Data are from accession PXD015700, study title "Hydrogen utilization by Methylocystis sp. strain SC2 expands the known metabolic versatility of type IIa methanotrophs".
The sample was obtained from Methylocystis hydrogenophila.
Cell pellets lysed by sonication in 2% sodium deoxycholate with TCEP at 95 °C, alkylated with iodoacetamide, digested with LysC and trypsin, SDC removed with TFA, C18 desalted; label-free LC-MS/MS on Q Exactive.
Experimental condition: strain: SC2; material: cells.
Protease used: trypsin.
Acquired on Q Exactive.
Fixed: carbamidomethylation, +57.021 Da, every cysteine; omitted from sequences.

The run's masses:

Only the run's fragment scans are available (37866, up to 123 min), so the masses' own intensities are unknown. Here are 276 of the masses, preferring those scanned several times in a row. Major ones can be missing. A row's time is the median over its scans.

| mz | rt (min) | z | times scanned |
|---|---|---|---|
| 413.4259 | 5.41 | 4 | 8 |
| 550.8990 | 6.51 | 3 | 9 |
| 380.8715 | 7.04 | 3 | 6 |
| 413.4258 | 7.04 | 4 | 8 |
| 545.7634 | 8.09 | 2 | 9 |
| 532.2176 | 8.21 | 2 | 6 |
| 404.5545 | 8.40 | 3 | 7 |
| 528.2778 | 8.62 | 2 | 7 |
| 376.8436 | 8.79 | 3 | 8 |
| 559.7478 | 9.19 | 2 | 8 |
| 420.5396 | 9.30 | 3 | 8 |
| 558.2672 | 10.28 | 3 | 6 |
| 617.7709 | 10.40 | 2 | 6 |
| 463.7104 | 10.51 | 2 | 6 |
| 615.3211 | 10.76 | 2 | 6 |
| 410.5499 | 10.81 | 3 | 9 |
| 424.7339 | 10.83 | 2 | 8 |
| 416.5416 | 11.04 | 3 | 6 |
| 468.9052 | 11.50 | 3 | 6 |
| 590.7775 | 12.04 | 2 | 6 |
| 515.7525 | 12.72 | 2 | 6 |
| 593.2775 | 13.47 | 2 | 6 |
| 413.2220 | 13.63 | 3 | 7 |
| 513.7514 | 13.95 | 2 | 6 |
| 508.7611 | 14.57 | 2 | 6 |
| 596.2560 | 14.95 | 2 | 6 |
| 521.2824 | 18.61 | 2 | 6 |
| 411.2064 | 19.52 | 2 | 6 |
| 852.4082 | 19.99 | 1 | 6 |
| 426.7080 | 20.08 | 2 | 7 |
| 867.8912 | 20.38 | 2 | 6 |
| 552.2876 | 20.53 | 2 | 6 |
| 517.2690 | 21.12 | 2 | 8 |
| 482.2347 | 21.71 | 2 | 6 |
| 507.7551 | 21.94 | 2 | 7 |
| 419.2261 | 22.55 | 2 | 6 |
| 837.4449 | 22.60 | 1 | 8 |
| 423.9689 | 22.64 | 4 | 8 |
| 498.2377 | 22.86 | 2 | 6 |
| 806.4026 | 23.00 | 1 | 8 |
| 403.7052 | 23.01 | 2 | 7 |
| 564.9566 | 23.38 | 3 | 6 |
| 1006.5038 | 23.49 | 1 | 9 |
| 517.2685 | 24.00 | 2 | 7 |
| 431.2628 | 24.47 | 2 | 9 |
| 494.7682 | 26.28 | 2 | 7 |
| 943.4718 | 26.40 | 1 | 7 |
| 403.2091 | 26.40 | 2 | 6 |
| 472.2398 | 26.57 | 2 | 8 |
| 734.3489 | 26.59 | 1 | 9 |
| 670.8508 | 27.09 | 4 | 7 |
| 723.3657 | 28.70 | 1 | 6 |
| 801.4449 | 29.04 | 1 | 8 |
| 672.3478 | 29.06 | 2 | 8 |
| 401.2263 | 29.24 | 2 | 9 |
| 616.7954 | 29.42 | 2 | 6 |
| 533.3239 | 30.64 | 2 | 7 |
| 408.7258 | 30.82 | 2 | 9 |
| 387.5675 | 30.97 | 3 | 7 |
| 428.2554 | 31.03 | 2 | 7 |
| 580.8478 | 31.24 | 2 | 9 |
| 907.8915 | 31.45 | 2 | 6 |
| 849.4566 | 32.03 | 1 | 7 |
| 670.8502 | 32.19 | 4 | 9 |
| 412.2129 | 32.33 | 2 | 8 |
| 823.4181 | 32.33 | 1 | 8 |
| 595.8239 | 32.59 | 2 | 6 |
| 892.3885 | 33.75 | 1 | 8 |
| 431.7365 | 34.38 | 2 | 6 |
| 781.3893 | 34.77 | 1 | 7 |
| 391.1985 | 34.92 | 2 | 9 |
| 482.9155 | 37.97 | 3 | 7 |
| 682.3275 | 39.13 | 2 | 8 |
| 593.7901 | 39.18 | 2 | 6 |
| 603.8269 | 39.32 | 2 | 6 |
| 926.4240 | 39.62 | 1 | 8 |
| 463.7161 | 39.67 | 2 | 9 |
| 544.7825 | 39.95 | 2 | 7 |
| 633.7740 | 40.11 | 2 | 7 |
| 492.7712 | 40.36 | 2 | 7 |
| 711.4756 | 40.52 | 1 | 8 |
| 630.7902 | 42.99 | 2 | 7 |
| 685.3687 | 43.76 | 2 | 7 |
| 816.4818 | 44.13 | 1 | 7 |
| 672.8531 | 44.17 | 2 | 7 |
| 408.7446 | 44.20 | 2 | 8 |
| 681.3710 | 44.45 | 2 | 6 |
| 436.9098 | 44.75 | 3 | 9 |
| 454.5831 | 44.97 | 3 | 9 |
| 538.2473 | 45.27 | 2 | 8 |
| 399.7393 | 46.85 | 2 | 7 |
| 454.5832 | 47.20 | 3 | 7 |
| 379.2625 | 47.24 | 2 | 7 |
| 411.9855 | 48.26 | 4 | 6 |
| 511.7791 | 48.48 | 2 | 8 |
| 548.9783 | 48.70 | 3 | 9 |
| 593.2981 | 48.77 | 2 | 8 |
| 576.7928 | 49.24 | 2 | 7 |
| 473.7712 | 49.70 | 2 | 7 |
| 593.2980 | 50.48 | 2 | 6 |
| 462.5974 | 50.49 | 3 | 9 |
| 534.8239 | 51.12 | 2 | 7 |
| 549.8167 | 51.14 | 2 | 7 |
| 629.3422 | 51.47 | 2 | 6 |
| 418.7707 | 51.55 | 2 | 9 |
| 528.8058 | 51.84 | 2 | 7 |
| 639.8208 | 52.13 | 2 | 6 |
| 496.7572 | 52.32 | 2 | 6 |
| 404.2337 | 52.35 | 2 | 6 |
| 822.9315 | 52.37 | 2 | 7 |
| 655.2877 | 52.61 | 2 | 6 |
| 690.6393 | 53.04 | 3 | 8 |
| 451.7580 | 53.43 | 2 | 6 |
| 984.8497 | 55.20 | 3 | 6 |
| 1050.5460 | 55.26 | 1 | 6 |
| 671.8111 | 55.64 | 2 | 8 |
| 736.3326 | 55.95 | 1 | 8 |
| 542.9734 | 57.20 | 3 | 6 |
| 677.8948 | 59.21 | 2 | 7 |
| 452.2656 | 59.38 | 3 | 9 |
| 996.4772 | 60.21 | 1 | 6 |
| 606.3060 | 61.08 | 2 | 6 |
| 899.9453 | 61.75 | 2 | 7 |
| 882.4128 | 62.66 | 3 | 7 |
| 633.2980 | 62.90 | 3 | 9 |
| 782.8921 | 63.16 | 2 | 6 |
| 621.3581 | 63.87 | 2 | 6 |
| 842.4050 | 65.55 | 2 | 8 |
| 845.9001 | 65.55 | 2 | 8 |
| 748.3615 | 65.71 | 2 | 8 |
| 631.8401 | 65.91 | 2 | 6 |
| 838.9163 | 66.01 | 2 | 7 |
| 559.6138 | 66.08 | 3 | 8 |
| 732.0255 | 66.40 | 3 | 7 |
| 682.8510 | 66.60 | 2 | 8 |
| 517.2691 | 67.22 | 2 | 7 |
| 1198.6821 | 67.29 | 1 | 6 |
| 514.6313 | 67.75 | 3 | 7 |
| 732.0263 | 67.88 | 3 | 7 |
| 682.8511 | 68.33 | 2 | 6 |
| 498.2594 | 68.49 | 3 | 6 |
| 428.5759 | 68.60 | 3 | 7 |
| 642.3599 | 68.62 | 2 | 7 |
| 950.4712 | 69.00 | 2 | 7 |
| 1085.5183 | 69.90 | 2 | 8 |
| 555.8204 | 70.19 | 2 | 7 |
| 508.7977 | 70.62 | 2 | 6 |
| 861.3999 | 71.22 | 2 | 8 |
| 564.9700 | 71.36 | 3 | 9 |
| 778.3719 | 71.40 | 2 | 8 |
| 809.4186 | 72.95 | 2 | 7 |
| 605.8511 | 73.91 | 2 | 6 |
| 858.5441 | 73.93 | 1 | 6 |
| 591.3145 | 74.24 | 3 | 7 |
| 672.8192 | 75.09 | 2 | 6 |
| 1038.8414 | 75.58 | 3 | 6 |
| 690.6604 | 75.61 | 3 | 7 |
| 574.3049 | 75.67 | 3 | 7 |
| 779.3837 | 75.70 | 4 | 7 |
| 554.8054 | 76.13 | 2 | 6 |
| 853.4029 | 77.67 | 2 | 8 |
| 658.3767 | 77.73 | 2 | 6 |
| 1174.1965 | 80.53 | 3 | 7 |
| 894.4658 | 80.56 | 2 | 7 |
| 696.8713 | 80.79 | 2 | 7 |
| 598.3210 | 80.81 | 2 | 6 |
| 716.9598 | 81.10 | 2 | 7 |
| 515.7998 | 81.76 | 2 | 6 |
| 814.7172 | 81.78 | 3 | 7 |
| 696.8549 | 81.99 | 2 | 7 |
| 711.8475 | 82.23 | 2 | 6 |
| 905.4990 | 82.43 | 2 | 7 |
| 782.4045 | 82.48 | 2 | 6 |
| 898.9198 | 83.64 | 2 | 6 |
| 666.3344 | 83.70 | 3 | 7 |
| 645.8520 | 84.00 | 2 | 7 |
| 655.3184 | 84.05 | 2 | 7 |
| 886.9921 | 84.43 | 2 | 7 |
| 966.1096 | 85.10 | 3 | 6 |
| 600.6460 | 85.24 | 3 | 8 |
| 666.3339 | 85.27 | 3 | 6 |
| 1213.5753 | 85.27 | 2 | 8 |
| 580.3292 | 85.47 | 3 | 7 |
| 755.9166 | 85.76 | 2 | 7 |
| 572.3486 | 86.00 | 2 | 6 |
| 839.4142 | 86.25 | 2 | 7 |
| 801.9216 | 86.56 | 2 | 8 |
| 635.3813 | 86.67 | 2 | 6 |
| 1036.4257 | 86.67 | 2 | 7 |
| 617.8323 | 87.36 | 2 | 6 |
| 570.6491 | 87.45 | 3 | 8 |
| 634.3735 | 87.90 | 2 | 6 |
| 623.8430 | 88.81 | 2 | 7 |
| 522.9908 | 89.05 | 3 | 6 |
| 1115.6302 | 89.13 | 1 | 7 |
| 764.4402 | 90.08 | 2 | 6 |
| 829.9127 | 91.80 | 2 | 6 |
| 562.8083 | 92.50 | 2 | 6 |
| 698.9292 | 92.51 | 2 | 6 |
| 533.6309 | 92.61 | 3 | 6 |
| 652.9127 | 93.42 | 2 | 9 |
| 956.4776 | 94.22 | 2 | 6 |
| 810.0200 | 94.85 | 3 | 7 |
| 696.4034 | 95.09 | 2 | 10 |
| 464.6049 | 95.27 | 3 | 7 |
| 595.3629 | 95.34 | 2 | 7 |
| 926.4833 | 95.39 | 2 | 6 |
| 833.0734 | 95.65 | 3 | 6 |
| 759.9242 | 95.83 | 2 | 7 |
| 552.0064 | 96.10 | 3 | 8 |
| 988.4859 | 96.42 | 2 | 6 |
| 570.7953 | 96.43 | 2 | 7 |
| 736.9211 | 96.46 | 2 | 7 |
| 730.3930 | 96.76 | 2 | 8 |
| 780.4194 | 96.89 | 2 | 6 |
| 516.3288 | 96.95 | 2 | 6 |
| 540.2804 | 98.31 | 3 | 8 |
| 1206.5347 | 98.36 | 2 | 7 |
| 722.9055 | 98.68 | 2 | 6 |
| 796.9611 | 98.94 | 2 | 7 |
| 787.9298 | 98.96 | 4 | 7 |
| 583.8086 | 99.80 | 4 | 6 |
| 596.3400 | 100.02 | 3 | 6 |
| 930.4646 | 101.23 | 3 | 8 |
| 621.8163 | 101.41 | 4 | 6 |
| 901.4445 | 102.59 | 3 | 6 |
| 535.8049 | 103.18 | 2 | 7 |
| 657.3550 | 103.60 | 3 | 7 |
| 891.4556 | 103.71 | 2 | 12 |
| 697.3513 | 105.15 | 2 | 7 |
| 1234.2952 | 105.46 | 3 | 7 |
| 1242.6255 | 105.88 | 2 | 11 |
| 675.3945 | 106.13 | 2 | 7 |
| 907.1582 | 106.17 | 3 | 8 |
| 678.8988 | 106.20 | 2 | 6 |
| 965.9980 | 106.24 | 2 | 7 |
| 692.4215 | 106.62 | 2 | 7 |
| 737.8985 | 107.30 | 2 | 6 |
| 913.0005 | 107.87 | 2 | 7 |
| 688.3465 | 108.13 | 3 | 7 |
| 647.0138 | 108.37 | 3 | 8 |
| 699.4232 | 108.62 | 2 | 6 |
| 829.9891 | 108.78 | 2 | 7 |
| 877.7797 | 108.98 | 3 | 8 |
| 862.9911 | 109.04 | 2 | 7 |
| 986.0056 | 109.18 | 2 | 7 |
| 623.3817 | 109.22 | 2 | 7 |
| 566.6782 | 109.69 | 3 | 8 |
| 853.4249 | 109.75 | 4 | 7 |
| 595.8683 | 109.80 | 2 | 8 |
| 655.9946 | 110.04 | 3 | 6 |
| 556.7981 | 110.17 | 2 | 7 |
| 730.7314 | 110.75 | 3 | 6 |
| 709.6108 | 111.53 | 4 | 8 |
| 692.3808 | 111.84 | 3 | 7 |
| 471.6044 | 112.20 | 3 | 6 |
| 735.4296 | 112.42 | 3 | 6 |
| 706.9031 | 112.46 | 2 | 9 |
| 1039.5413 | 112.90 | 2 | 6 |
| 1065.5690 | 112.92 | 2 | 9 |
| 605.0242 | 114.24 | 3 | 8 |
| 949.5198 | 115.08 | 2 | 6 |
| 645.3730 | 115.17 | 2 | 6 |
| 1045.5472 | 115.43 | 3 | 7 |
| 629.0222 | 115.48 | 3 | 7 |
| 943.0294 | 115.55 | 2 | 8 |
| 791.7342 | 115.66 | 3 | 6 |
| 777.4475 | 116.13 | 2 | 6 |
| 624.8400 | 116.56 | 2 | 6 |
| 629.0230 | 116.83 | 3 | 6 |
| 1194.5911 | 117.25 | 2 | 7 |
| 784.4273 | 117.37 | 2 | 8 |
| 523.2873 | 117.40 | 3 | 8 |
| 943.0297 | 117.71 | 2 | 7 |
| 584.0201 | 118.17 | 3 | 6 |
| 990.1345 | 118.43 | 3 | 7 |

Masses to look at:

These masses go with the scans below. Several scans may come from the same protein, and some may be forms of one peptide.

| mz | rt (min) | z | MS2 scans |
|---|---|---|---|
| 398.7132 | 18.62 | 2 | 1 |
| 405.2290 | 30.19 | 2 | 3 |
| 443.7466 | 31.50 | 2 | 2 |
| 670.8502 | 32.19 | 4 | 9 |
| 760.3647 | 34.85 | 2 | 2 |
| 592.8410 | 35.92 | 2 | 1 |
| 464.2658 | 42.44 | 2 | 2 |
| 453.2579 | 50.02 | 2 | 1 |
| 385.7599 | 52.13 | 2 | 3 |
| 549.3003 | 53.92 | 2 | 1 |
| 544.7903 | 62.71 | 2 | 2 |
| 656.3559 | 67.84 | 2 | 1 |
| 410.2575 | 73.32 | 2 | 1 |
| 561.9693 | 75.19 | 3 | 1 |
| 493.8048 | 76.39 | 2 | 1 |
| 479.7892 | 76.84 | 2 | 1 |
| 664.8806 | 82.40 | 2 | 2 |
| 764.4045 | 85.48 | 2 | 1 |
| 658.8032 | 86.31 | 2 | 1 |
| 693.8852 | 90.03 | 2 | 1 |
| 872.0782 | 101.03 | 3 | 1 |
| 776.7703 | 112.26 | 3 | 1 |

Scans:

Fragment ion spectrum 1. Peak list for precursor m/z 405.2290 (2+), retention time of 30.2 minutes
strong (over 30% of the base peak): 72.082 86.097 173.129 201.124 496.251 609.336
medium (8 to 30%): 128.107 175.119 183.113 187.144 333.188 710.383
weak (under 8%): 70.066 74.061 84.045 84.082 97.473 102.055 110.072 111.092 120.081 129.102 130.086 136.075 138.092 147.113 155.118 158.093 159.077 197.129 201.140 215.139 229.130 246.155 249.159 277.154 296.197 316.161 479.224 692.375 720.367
Matched peaks: imm(V) at 72.08; imm(T) at 74.06; imm(L/I) at 86.10; imm(Y) at 136.08; y1-17 at 158.09; int(SA) at 159.08; a2 at 173.13; y1 at 175.12; b2-18 at 183.11; int(TI-28) at 187.14; int(TI-18) at 197.13; b2 at 201.12; int(TI) at 215.14; y2-17 at 229.13; y2 at 246.16; int(IY-28) at 249.16; int(IY) at 277.15; b3-18 at 296.20; y3-17 at 316.16; y3 at 333.19; y4-17 at 479.22; y4 at 496.25; y5 at 609.34; y6-18 at 692.38; y6 at 710.38
Proposed peptide: VTIYSAR, 0.90

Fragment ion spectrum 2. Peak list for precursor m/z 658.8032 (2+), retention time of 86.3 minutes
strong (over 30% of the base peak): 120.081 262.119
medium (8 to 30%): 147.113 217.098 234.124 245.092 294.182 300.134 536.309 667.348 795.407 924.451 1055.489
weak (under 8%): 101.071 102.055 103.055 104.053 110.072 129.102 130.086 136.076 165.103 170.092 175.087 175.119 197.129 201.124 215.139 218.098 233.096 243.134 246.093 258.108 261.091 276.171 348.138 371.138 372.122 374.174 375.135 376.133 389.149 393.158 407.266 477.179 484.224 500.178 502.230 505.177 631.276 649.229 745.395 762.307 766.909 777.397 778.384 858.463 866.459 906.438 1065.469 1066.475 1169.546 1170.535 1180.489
Matched peaks: imm(Q) at 101.07; imm(E) at 102.06; imm(M) at 104.05; imm(F) at 120.08; y1-18 at 129.10; y1-17 at 130.09; y1 at 147.11; int(EL-28) at 215.14; int(NM-28) at 218.10; int(ME-28) at 233.10; a2 at 234.12; int(EL) at 243.13; b2-17 at 245.09; int(NM) at 246.09; int(EQ) at 258.11; int(ME) at 261.09; b2 at 262.12; y2-18 at 276.17; y2 at 294.18; int(MEQ-18) at 371.14; int(MEL) at 374.17; int(NME) at 375.14; b3-17 at 376.13; int(MEQ) at 389.15; b3 at 393.16; y3 at 407.27; int(QMEL) at 502.23; b4-17 at 505.18; y4 at 536.31; y5 at 667.35; y6-18 at 777.40; y6-17 at 778.38; y6 at 795.41; y7-18 at 906.44; y7 at 924.45; y8 at 1055.49
Proposed peptide: FNMEQMELFK, 0.99
From: Membrane protein insertase YidC (yidC, A0ABX6EF81, Methylocystis rosea)

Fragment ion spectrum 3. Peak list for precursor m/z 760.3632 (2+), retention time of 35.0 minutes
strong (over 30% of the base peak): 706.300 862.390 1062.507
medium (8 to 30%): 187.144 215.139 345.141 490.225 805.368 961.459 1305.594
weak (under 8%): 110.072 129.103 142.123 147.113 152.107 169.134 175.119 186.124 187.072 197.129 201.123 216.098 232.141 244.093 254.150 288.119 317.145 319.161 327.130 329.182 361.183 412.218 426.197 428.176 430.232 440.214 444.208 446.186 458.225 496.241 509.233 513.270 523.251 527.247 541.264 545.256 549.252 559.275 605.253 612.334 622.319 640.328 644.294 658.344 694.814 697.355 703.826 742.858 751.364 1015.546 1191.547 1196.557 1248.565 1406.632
Matched peaks: y1 at 175.12; int(GE) at 187.07; a2 at 187.14; b2-18 at 197.13; int(VT) at 201.12; b2 at 215.14; y2 at 232.14; int(SGEA) at 345.14; y3 at 361.18; y4 at 490.23; b6-18 at 541.26; b6 at 559.28; y5 at 605.25; b7-18 at 640.33; y13-18^2 at 644.29; b7 at 658.34; y14-18^2 at 694.81; b8-18 at 697.36; y14^2 at 703.83; y6 at 706.30; p-18^2 at 751.36; y7 at 805.37; y8 at 862.39; y9 at 961.46; y13 at 1305.59; y14 at 1406.63
Proposed peptide: LTSGEAVGVTDEEGR, 0.95
From: Zinc metalloprotease (F7D13_15190, A0ABX6EMX6, Methylocystis rosea)

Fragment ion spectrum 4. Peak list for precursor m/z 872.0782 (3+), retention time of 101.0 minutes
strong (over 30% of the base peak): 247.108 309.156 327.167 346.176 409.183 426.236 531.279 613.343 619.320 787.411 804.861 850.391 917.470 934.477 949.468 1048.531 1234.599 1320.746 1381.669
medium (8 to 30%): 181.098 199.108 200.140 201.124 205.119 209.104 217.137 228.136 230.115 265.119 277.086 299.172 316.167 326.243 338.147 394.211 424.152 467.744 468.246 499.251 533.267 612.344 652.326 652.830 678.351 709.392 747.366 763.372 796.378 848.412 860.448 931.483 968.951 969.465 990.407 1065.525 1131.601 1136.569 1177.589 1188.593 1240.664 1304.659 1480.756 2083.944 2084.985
Matched peaks: -
Proposed peptide: none found
A peptide near this m/z would explain some peaks: YTVFGEVVSGMDVVDK (2+, m/z 872.92): b2 at 265.12; y8 at 850.39; y9 at 949.47; y10 at 1048.53; y12 at 1234.60; y13 at 1381.67

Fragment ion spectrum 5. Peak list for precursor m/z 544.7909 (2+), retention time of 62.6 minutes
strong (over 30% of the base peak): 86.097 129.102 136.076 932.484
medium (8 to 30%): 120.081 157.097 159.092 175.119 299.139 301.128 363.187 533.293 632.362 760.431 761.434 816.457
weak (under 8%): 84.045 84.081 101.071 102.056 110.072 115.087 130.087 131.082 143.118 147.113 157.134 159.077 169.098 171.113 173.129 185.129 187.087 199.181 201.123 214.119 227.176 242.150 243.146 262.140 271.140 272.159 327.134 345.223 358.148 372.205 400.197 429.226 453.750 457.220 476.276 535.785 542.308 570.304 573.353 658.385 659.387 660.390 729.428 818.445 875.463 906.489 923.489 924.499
Matched peaks: imm(K-17) at 84.08; imm(L/I) at 86.10; a2 at 129.10; y1-17 at 130.09; int(GL-28) at 143.12; y1 at 147.11; b2 at 157.10; imm(W) at 159.09; int(GL) at 171.11; b3 at 214.12; a4 at 243.15; y2 at 262.14; b4 at 271.14; int(GLT) at 272.16; int(GGW) at 301.13; y3 at 363.19; int(VGGW) at 400.20; y8-18^2 at 429.23; b5 at 457.22; y4 at 476.28; y5 at 533.29; p-18^2 at 535.79; y6 at 632.36; y7 at 818.45; y8 at 875.46; y9 at 932.48
Proposed peptide: GVGGWVGLTDK, 0.99
From: Membrane protein insertase YidC (yidC, A0ABX6EF81, Methylocystis rosea)

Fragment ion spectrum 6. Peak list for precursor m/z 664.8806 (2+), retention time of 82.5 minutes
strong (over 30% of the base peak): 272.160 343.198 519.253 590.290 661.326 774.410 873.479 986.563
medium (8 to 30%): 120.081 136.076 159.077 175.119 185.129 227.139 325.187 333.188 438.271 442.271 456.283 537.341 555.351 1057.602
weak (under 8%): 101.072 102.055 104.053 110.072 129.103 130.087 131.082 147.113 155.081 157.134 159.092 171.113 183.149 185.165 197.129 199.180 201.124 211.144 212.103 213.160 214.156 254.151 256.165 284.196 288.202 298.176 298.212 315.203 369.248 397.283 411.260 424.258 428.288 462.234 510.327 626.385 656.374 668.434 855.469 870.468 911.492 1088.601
Matched peaks: imm(E) at 102.06; a2 at 131.08; int(AL-28) at 157.13; b2 at 159.08; y1 at 175.12; int(AL) at 185.13; int(IV-28) at 185.17; int(IV) at 213.16; b3-18 at 254.15; int(ALA) at 256.17; b3 at 272.16; int(AIV) at 284.20; int(LAI) at 298.21; a4 at 315.20; b4-18 at 325.19; y3 at 333.19; b4 at 343.20; int(ALAI) at 369.25; int(LAIV) at 397.28; a5 at 428.29; b5-18 at 438.27; b5 at 456.28; y4 at 462.23; y5 at 519.25; b6-18 at 537.34; b6 at 555.35; y6 at 590.29; y7 at 661.33; b7 at 668.43; y8 at 774.41; y9-18 at 855.47; y9 at 873.48; y10 at 986.56; y11 at 1057.60
Proposed peptide: SALAIVLAAGEGTR, 0.99
From: Bifunctional protein GlmU (glmU, A0ABX6ELW7, Methylocystis rosea)

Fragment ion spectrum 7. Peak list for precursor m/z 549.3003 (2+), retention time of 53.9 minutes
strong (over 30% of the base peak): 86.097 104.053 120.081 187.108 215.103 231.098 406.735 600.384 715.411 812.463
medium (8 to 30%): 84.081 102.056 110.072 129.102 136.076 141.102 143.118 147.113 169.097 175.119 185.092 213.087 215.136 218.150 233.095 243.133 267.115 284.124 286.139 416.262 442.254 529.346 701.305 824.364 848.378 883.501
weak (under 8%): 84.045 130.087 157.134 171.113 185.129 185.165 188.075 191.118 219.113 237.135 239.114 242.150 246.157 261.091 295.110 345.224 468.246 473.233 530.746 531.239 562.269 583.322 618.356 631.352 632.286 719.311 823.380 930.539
Matched peaks: imm(L/I) at 86.10; int(AP-28) at 141.10; int(VA-28) at 143.12; int(AL-28) at 157.13; int(AP) at 169.10; int(VA) at 171.11; y1 at 175.12; int(PD-28) at 185.09; int(AL) at 185.13; a2 at 187.11; int(PD) at 213.09; b2 at 215.10; int(AVA) at 242.15; y2 at 246.16; int(APD) at 284.12; b3 at 286.14; y3 at 345.22; y8^2 at 406.74; y4 at 416.26; y9^2 at 442.25; int(PDALA) at 468.25; y5 at 529.35; y6 at 600.38; y7 at 715.41; y8 at 812.46; y9 at 883.50
Proposed peptide: DVAPDALAVAR, 0.99
From: Bifunctional protein GlmU (glmU, A0ABX6ELW7, Methylocystis rosea)

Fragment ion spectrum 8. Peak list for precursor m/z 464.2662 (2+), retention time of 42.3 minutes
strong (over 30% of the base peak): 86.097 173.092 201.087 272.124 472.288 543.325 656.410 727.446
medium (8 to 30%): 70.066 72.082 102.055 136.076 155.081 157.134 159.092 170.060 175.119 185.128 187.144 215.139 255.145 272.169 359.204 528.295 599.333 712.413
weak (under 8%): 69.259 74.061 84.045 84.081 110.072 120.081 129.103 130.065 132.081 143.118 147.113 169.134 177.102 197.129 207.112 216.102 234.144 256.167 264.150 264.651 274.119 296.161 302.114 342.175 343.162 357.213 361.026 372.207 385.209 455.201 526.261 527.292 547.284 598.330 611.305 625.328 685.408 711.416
Matched peaks: imm(P) at 70.07; imm(E-18) at 84.05; imm(L/I) at 86.10; imm(E) at 102.06; int(AL-28) at 157.13; a2 at 173.09; y1 at 175.12; int(AL) at 185.13; b2 at 201.09; y2-17 at 255.15; int(ALA) at 256.17; b3 at 272.12; y2 at 272.17; y3-17 at 342.18; a4 at 357.21; y3 at 359.20; b4 at 385.21; y4 at 472.29; y5 at 543.33; y6 at 656.41; y7 at 727.45
Proposed peptide: AEALALSPR, 0.99
From: Membrane protein insertase YidC (yidC, A0ABX6EF81, Methylocystis rosea)

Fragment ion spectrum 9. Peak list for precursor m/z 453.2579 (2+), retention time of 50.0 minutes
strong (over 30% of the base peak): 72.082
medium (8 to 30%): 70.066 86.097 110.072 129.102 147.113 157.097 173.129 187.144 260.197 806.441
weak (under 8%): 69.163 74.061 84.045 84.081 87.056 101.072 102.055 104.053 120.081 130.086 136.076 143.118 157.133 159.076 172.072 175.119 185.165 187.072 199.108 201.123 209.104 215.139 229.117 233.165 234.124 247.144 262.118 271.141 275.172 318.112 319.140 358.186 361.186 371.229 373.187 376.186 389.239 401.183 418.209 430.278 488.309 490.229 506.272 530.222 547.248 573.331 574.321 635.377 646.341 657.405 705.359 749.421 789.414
Matched peaks: imm(V) at 72.08; imm(E-18) at 84.05; imm(K-17) at 84.08; imm(L/I) at 86.10; imm(N) at 87.06; imm(E) at 102.06; imm(F) at 120.08; a2 at 129.10; y1-17 at 130.09; y1 at 147.11; b2 at 157.10; int(GN) at 172.07; int(VE-28) at 201.12; int(VE) at 229.12; int(NF-28) at 234.12; int(FV) at 247.14; y2 at 260.20; int(NF) at 262.12; b3 at 271.14; int(GNF) at 319.14; int(NFV) at 361.19; y3-18 at 371.23; int(FVE) at 376.19; y3 at 389.24; b4-17 at 401.18; b4 at 418.21; y4 at 488.31; int(NFVE) at 490.23; y5 at 635.38; y6 at 749.42; y7-17 at 789.41; y7 at 806.44
Proposed peptide: VGNFVEIK, 0.99
From: Bifunctional protein GlmU (glmU, A0ABX6ELW7, Methylocystis rosea)

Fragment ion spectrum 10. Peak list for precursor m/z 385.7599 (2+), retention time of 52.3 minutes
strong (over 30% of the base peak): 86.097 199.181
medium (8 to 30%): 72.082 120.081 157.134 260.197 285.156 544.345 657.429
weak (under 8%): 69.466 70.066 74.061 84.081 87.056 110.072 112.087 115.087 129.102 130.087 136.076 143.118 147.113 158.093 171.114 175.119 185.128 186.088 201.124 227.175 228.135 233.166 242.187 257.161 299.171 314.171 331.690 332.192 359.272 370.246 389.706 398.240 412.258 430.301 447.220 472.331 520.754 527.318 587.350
Matched peaks: imm(V) at 72.08; imm(K-17) at 84.08; imm(L/I) at 86.10; imm(N) at 87.06; y1-18 at 129.10; y1-17 at 130.09; int(AV-28) at 143.12; y1 at 147.11; int(NA-28) at 158.09; int(AV) at 171.11; int(NA) at 186.09; a2 at 199.18; b2 at 227.18; int(LN) at 228.14; y2-18 at 242.19; y2 at 260.20; int(NAV) at 285.16; int(LNA) at 299.17; int(LNAV) at 398.24; b4 at 412.26; y4 at 430.30; y5-17 at 527.32; y5 at 544.35; y6 at 657.43
Proposed peptide: LLNAVLK, 0.99
From: Uncharacterized protein (EHO51_16765, A0A3G8MBS7, Methylocystis rosea)

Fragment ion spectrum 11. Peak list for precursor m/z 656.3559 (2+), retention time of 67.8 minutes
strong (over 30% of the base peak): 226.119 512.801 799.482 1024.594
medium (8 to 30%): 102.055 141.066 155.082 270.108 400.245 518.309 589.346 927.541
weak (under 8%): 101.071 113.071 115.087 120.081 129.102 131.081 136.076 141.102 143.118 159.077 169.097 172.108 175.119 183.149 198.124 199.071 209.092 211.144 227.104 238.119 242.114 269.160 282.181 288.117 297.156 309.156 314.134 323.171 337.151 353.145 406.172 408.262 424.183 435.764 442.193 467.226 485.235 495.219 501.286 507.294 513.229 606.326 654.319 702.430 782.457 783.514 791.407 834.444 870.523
Matched peaks: -
Proposed peptide: no confident match

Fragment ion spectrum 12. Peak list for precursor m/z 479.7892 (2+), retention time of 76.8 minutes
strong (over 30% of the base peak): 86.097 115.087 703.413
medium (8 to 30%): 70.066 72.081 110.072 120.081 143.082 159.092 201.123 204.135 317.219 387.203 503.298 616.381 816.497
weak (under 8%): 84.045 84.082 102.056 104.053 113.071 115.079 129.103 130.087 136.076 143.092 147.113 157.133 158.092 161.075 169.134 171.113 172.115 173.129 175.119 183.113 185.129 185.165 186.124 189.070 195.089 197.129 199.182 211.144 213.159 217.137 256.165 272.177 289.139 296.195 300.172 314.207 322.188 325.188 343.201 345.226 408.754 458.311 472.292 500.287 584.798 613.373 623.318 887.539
Matched peaks: imm(K-17) at 84.08; imm(L/I) at 86.10; a2 at 115.09; y1-18 at 129.10; y1-17 at 130.09; b2 at 143.08; y1 at 147.11; int(AL-28) at 157.13; imm(W) at 159.09; int(IG) at 171.11; int(LS-28) at 173.13; int(LS-18) at 183.11; int(AL) at 185.13; y2-18 at 186.12; int(LS) at 201.12; y2 at 204.14; b3 at 256.17; int(IW-28) at 272.18; int(LSI-18) at 296.20; int(IW) at 300.17; int(LSI) at 314.21; y3 at 317.22; b4-18 at 325.19; b4 at 343.20; int(SIW) at 387.20; y7^2 at 408.75; int(LSIW) at 500.29; y4 at 503.30; y5 at 616.38; y6 at 703.41; y7 at 816.50; y8 at 887.54
Proposed peptide: AALSIWIGK, 0.99
From: Zinc metalloprotease (F7D13_15190, A0ABX6EMX6, Methylocystis rosea)

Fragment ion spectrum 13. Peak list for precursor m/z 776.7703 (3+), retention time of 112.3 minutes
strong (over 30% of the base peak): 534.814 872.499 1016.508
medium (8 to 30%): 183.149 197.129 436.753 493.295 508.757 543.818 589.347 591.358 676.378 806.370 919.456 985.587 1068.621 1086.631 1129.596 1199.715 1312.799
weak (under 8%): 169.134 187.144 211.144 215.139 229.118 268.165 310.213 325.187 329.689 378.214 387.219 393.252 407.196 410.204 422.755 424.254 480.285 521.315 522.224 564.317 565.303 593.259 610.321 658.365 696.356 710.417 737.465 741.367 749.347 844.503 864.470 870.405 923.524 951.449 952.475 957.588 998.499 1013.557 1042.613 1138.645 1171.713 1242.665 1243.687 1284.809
Matched peaks: int(PV-28) at 169.13; int(LP-28) at 183.15; int(IT-28) at 187.14; int(PV) at 197.13; int(LP) at 211.14; int(IT) at 215.14; int(PIG) at 268.17; int(PVI) at 310.21; int(PIGG) at 325.19; b6-18^2 at 329.69; b7-18^2 at 378.21; b7^2 at 387.22; y3 at 407.20; int(PIGGV) at 424.25; b8^2 at 436.75; b9^2 at 493.30; y10^2 at 508.76; y4 at 522.22; b10-18^2 at 534.81; b10^2 at 543.82; y11^2 at 565.30; b5 at 589.35; b11-18^2 at 591.36; y5 at 593.26; b6-18 at 658.37; b6 at 676.38; y7 at 749.35; y8 at 806.37; a8 at 844.50; b8 at 872.50; y9 at 919.46; a9 at 957.59; b9 at 985.59; y10-18 at 998.50; y10 at 1016.51; b10-18 at 1068.62; b10 at 1086.63; y11 at 1129.60; a11 at 1171.71; b11 at 1199.72; a12 at 1284.81; b12 at 1312.80
Proposed peptide: RYGIVSPVITLLPIGGVADMEK, 0.99
From: Zinc metalloprotease (F7D13_15190, A0ABX6EMX6, Methylocystis rosea)

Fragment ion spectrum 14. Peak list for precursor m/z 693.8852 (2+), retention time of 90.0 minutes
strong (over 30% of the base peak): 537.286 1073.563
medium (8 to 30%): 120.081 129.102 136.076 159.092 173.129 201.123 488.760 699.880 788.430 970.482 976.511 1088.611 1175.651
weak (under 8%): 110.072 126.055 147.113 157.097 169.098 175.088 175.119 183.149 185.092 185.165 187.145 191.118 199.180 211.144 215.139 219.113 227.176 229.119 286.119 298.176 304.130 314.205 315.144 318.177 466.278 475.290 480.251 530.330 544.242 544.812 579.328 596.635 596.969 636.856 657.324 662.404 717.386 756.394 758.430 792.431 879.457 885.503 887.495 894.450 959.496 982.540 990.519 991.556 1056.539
Matched peaks: imm(F) at 120.08; y1-18 at 129.10; y1 at 147.11; int(VG) at 157.10; a2 at 173.13; int(IP-28) at 183.15; int(PS) at 185.09; int(LI-28) at 199.18; b2 at 201.12; int(IP) at 211.14; int(LI) at 227.18; int(DI) at 229.12; b3 at 314.21; y3 at 318.18; y9^2 at 488.76; y5 at 530.33; y10^2 at 537.29; int(PPSFD) at 544.24; int(PPSFDI) at 657.32; y7 at 792.43; y8 at 879.46; y9 at 976.51; y10-17 at 1056.54; y10 at 1073.56
Proposed peptide: SLIPPSFDIVGNK, 0.99
From: Alkaline proteinase inhibitor/ Outer membrane lipoprotein Omp19 domain-containing protein (F7D13_14120, A0ABX6EK54, Methylocystis rosea)

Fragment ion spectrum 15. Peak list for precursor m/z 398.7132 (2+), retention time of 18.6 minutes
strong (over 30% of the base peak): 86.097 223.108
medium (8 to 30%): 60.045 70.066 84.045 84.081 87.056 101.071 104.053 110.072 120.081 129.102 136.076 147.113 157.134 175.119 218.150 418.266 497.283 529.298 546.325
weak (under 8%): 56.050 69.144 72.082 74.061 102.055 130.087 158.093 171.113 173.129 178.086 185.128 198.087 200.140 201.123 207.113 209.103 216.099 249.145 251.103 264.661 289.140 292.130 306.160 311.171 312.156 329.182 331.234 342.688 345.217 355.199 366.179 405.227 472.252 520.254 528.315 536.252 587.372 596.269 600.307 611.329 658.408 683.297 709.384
Matched peaks: a1 at 60.05; imm(Q-17) at 84.05; imm(K-17) at 84.08; imm(L/I) at 86.10; imm(Q) at 101.07; y1-18 at 129.10; y1-17 at 130.09; imm(Y) at 136.08; y1 at 147.11; int(IA-28) at 157.13; int(IA) at 185.13; int(QS-18) at 198.09; y2-18 at 200.14; y2-17 at 201.12; int(QS) at 216.10; y2 at 218.15; a2 at 223.11; b2 at 251.10; y5-18^2 at 264.66; int(YQ) at 292.13; int(QSI-18) at 311.17; int(QSI) at 329.18; y3 at 331.23; y6^2 at 355.20; y4 at 418.27; y5-18 at 528.32; y5-17 at 529.30; y5 at 546.33; y6 at 709.38
Proposed peptide: SYQSIAK, 0.99
From: Membrane protein insertase YidC (yidC, A0ABX6EF81, Methylocystis rosea)

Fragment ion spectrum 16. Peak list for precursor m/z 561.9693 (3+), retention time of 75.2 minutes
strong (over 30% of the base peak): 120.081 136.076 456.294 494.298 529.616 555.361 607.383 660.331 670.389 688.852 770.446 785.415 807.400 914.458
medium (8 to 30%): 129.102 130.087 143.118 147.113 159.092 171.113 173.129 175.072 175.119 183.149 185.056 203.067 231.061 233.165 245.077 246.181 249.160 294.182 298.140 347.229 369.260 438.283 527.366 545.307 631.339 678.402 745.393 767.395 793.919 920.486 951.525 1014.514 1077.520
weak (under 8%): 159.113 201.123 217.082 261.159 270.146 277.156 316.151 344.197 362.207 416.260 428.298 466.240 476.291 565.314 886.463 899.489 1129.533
Matched peaks: b2-17^2 at 120.08; y1-18 at 129.10; y1-17 at 130.09; imm(Y) at 136.08; y1 at 147.11; int(IS-28) at 173.13; int(IS) at 201.12; int(DD-28) at 203.07; int(DE-28) at 217.08; int(DD) at 231.06; int(LF-28) at 233.17; int(DE) at 245.08; y2 at 246.18; int(YL-28) at 249.16; int(LF) at 261.16; int(YL) at 277.16; int(LFT-18) at 344.20; y3 at 347.23; int(LFT) at 362.21; b3 at 369.26; a4 at 428.30; b4-18 at 438.28; b4 at 456.29; y4-18 at 476.29; y4 at 494.30; a5 at 527.37; b5 at 555.36; y5 at 607.38; b11-18^2 at 660.33; b6 at 670.39; y6 at 770.45; b7 at 785.42; a8 at 886.46; y7 at 899.49; b8 at 914.46; y8 at 1014.51; b9 at 1077.52; y9 at 1129.53
Proposed peptide: RVISVDDEYLFTVK, 0.99
From: Membrane protein insertase YidC (yidC, A0ABX6EF81, Methylocystis rosea)

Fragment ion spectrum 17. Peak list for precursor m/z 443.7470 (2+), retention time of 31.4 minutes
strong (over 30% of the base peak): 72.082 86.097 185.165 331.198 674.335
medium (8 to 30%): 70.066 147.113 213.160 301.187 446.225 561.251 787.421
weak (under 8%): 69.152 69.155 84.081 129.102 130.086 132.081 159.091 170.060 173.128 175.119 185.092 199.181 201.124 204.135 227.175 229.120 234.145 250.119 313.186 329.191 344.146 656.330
Matched peaks: -
Proposed peptide: unidentified

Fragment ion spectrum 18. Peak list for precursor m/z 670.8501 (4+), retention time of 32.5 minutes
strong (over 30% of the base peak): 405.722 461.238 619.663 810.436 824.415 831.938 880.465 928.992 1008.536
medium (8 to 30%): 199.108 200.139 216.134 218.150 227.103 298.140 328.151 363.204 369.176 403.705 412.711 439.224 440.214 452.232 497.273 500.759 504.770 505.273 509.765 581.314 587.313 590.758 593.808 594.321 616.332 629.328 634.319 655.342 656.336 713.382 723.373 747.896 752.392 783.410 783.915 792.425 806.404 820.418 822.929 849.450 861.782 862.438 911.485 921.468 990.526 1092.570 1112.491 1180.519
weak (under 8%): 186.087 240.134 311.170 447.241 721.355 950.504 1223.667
Matched peaks: -
Proposed peptide: unidentified

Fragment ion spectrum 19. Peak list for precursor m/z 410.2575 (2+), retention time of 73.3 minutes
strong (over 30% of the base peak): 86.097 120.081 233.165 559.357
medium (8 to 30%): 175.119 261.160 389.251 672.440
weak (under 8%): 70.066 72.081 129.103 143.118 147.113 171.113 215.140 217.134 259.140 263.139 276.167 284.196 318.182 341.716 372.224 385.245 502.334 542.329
Matched peaks: imm(L/I) at 86.10; imm(F) at 120.08; int(LG-28) at 143.12; int(LG) at 171.11; y1 at 175.12; int(LT) at 215.14; a2 at 233.17; y2-17 at 259.14; b2 at 261.16; y2 at 276.17; int(LGL) at 284.20; b3 at 318.18; y3-17 at 372.22; int(GLLT) at 385.25; y3 at 389.25; y4 at 502.33; y5-17 at 542.33; y5 at 559.36; y6 at 672.44
Proposed peptide: FLGLLTR, 0.99
From: Zinc metalloprotease (F7D13_15190, A0ABX6EMX6, Methylocystis rosea)

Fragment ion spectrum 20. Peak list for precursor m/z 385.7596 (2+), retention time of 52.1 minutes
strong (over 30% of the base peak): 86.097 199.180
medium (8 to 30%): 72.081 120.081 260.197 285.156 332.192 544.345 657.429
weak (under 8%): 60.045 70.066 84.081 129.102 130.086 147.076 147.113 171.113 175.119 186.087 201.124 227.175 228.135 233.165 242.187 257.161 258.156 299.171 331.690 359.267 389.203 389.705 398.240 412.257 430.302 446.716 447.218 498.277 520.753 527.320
Same precursor as scan 10 and at about the same time. Recurring here: that scan's b2, b4, y1, y2, y4, y5 and y6.
Matched peaks: imm(V) at 72.08; imm(K-17) at 84.08; imm(L/I) at 86.10; y1-18 at 129.10; y1-17 at 130.09; y1 at 147.11; int(AV) at 171.11; int(NA) at 186.09; a2 at 199.18; b2 at 227.18; int(LN) at 228.14; y2-18 at 242.19; y2 at 260.20; int(NAV) at 285.16; int(LNA) at 299.17; y3 at 359.27; int(LNAV) at 398.24; b4 at 412.26; y4 at 430.30; y5-17 at 527.32; y5 at 544.35; y6 at 657.43
Proposed peptide: LLNAVLK, 0.99
From: Uncharacterized protein (EHO51_16765, A0A3G8MBS7, Methylocystis rosea)

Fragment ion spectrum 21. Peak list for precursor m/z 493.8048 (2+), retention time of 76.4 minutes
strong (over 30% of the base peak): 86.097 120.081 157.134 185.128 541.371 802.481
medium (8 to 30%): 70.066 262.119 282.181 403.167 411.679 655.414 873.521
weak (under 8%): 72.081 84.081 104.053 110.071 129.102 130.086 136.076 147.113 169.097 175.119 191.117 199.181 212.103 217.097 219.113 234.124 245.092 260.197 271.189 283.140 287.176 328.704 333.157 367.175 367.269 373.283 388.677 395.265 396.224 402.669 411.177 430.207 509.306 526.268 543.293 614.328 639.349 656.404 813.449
Matched peaks: imm(P) at 70.07; imm(K-17) at 84.08; imm(L/I) at 86.10; imm(F) at 120.08; y1-18 at 129.10; y1-17 at 130.09; y1 at 147.11; a2 at 157.13; b2 at 185.13; int(AF-28) at 191.12; int(AF) at 219.11; int(PLA) at 282.18; int(LPLA) at 395.27; int(PLAN) at 396.22; b6 at 655.41; y7 at 802.48; y8 at 873.52
Proposed peptide: LAFLPLANK, 0.55
From: Membrane protein insertase YidC (yidC, A0ABX6EF81, Methylocystis rosea), if the peptide is right

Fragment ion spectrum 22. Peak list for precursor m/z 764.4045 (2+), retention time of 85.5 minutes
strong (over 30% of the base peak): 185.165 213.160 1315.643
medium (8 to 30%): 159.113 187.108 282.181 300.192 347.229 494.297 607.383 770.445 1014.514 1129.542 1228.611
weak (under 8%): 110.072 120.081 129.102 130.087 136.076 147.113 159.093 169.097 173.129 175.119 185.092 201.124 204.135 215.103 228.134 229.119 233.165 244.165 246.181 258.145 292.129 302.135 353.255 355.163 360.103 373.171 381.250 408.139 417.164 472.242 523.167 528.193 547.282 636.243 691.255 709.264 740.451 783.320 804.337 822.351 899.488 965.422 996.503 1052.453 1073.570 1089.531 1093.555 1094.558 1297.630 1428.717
Relative to scan 16, this peptide measures about 156.09 Da lighter. Shared peaks include that scan's y2, y3, y4, y5, y6, y7, y8 and y9.
Matched peaks: imm(F) at 120.08; y1-18 at 129.10; y1-17 at 130.09; imm(Y) at 136.08; y1 at 147.11; int(SV-28) at 159.11; int(SV-18) at 169.10; int(IS-28) at 173.13; a2 at 185.17; int(SV) at 187.11; int(IS) at 201.12; b2 at 213.16; int(VD) at 215.10; y2 at 246.18; b3-18 at 282.18; b3 at 300.19; int(SVD) at 302.14; y3 at 347.23; int(DDE) at 360.10; b4-18 at 381.25; int(DEY) at 408.14; int(SVDD) at 417.16; y4 at 494.30; int(DDEY) at 523.17; y5 at 607.38; y6 at 770.45; y7 at 899.49; y8-18 at 996.50; y8 at 1014.51; y9 at 1129.54; y10 at 1228.61; y11-18 at 1297.63; y11 at 1315.64; y12 at 1428.72
Proposed peptide: VISVDDEYLFTVK, 0.90
From: Membrane protein insertase YidC (yidC, A0ABX6EF81, Methylocystis rosea)

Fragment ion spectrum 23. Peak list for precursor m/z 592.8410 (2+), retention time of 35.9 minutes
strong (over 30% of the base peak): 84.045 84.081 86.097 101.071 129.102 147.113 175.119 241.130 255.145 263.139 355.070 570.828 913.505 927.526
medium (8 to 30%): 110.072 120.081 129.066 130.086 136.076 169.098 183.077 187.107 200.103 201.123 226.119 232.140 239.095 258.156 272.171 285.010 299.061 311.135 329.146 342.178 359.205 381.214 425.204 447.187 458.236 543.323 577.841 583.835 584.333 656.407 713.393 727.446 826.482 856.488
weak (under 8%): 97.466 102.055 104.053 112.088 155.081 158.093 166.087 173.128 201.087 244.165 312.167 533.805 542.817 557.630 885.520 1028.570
Compared with scan 8, this peptide measures about 257.15 Da heavier. Recurring here: that scan's y1, y2, y3, y5, y6 and y7. Moved by the same mass: that scan's b2 to 458.24 (b4 here).
Matched peaks: imm(E-18) at 84.05; imm(L/I) at 86.10; imm(E) at 102.06; imm(R-17) at 112.09; y1-17 at 158.09; y1 at 175.12; b2-17 at 241.13; y2-17 at 255.15; b2 at 258.16; y2 at 272.17; b3-17 at 312.17; y3-17 at 342.18; y3 at 359.21; b4 at 458.24; y10-17^2 at 533.81; y5 at 543.32; p-18^2 at 583.84; p-17^2 at 584.33; y6 at 656.41; b7 at 713.39; y7 at 727.45; b8 at 826.48; y8 at 856.49; a9 at 885.52; b9 at 913.51; y9 at 927.53
Proposed peptide: TRAEALALSPR, 0.99
From: Membrane protein insertase YidC (yidC, A0ABX6EF81, Methylocystis rosea)

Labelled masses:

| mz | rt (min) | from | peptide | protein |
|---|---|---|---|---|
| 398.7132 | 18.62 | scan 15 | SYQSIAK | yidC |
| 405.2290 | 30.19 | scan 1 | VTIYSAR | - |
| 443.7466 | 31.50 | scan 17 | unknown | - |
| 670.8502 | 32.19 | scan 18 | unknown | - |
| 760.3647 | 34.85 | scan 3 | LTSGEAVGVTDEEGR | Zinc metalloprotease (A0ABX6EMX6) |
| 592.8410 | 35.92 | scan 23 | TRAEALALSPR | yidC |
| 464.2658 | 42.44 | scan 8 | AEALALSPR | yidC |
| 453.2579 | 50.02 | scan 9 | VGNFVEIK | glmU |
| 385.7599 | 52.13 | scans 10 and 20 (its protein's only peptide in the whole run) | LLNAVLK | Uncharacterized protein (A0A3G8MBS7) (rests on one peptide) |
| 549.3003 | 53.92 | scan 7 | DVAPDALAVAR | glmU |
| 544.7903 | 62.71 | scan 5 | GVGGWVGLTDK | yidC |
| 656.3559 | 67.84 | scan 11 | unknown | - |
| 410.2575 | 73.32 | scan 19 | FLGLLTR | Zinc metalloprotease (A0ABX6EMX6) |
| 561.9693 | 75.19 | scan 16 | RVISVDDEYLFTVK | yidC |
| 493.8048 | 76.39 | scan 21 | LAFLPLANK (uncertain) | yidC, if the peptide is right |
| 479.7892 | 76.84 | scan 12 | AALSIWIGK | Zinc metalloprotease (A0ABX6EMX6) |
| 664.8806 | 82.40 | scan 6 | SALAIVLAAGEGTR | glmU |
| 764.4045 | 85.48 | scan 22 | VISVDDEYLFTVK | yidC |
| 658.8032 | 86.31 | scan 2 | FNMEQMELFK | yidC |
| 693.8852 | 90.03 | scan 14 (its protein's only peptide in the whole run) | SLIPPSFDIVGNK | Alkaline proteinase inhibitor/ Outer membrane lipoprotein Omp19 domain-containing protein (A0ABX6EK54) (rests on one peptide) |
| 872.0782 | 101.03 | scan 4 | unknown | - |
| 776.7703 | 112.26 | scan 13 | RYGIVSPVITLLPIGGVADMEK | Zinc metalloprotease (A0ABX6EMX6) |

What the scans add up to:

- Scans 2, 5, 8, 15, 16, 22 and 23: 7 peptides of Membrane protein insertase YidC (yidC, A0ABX6EF81, Methylocystis rosea). These scans cover residues 69-79, 180-193, 258-268, 393-399 and 421-430 of its 593 residues. Scan 21 may belong here too.
- Scans 3, 12, 13 and 19: 4 peptides of Zinc metalloprotease (F7D13_15190, A0ABX6EMX6, Methylocystis rosea). These scans cover residues 68-89, 167-175 and 320-341 of its 370 residues.
- Scans 6, 7 and 9: 3 peptides of Bifunctional protein GlmU (glmU, A0ABX6ELW7, Methylocystis rosea). These scans cover residues 6-19, 332-339 and 418-428 of its 453 residues.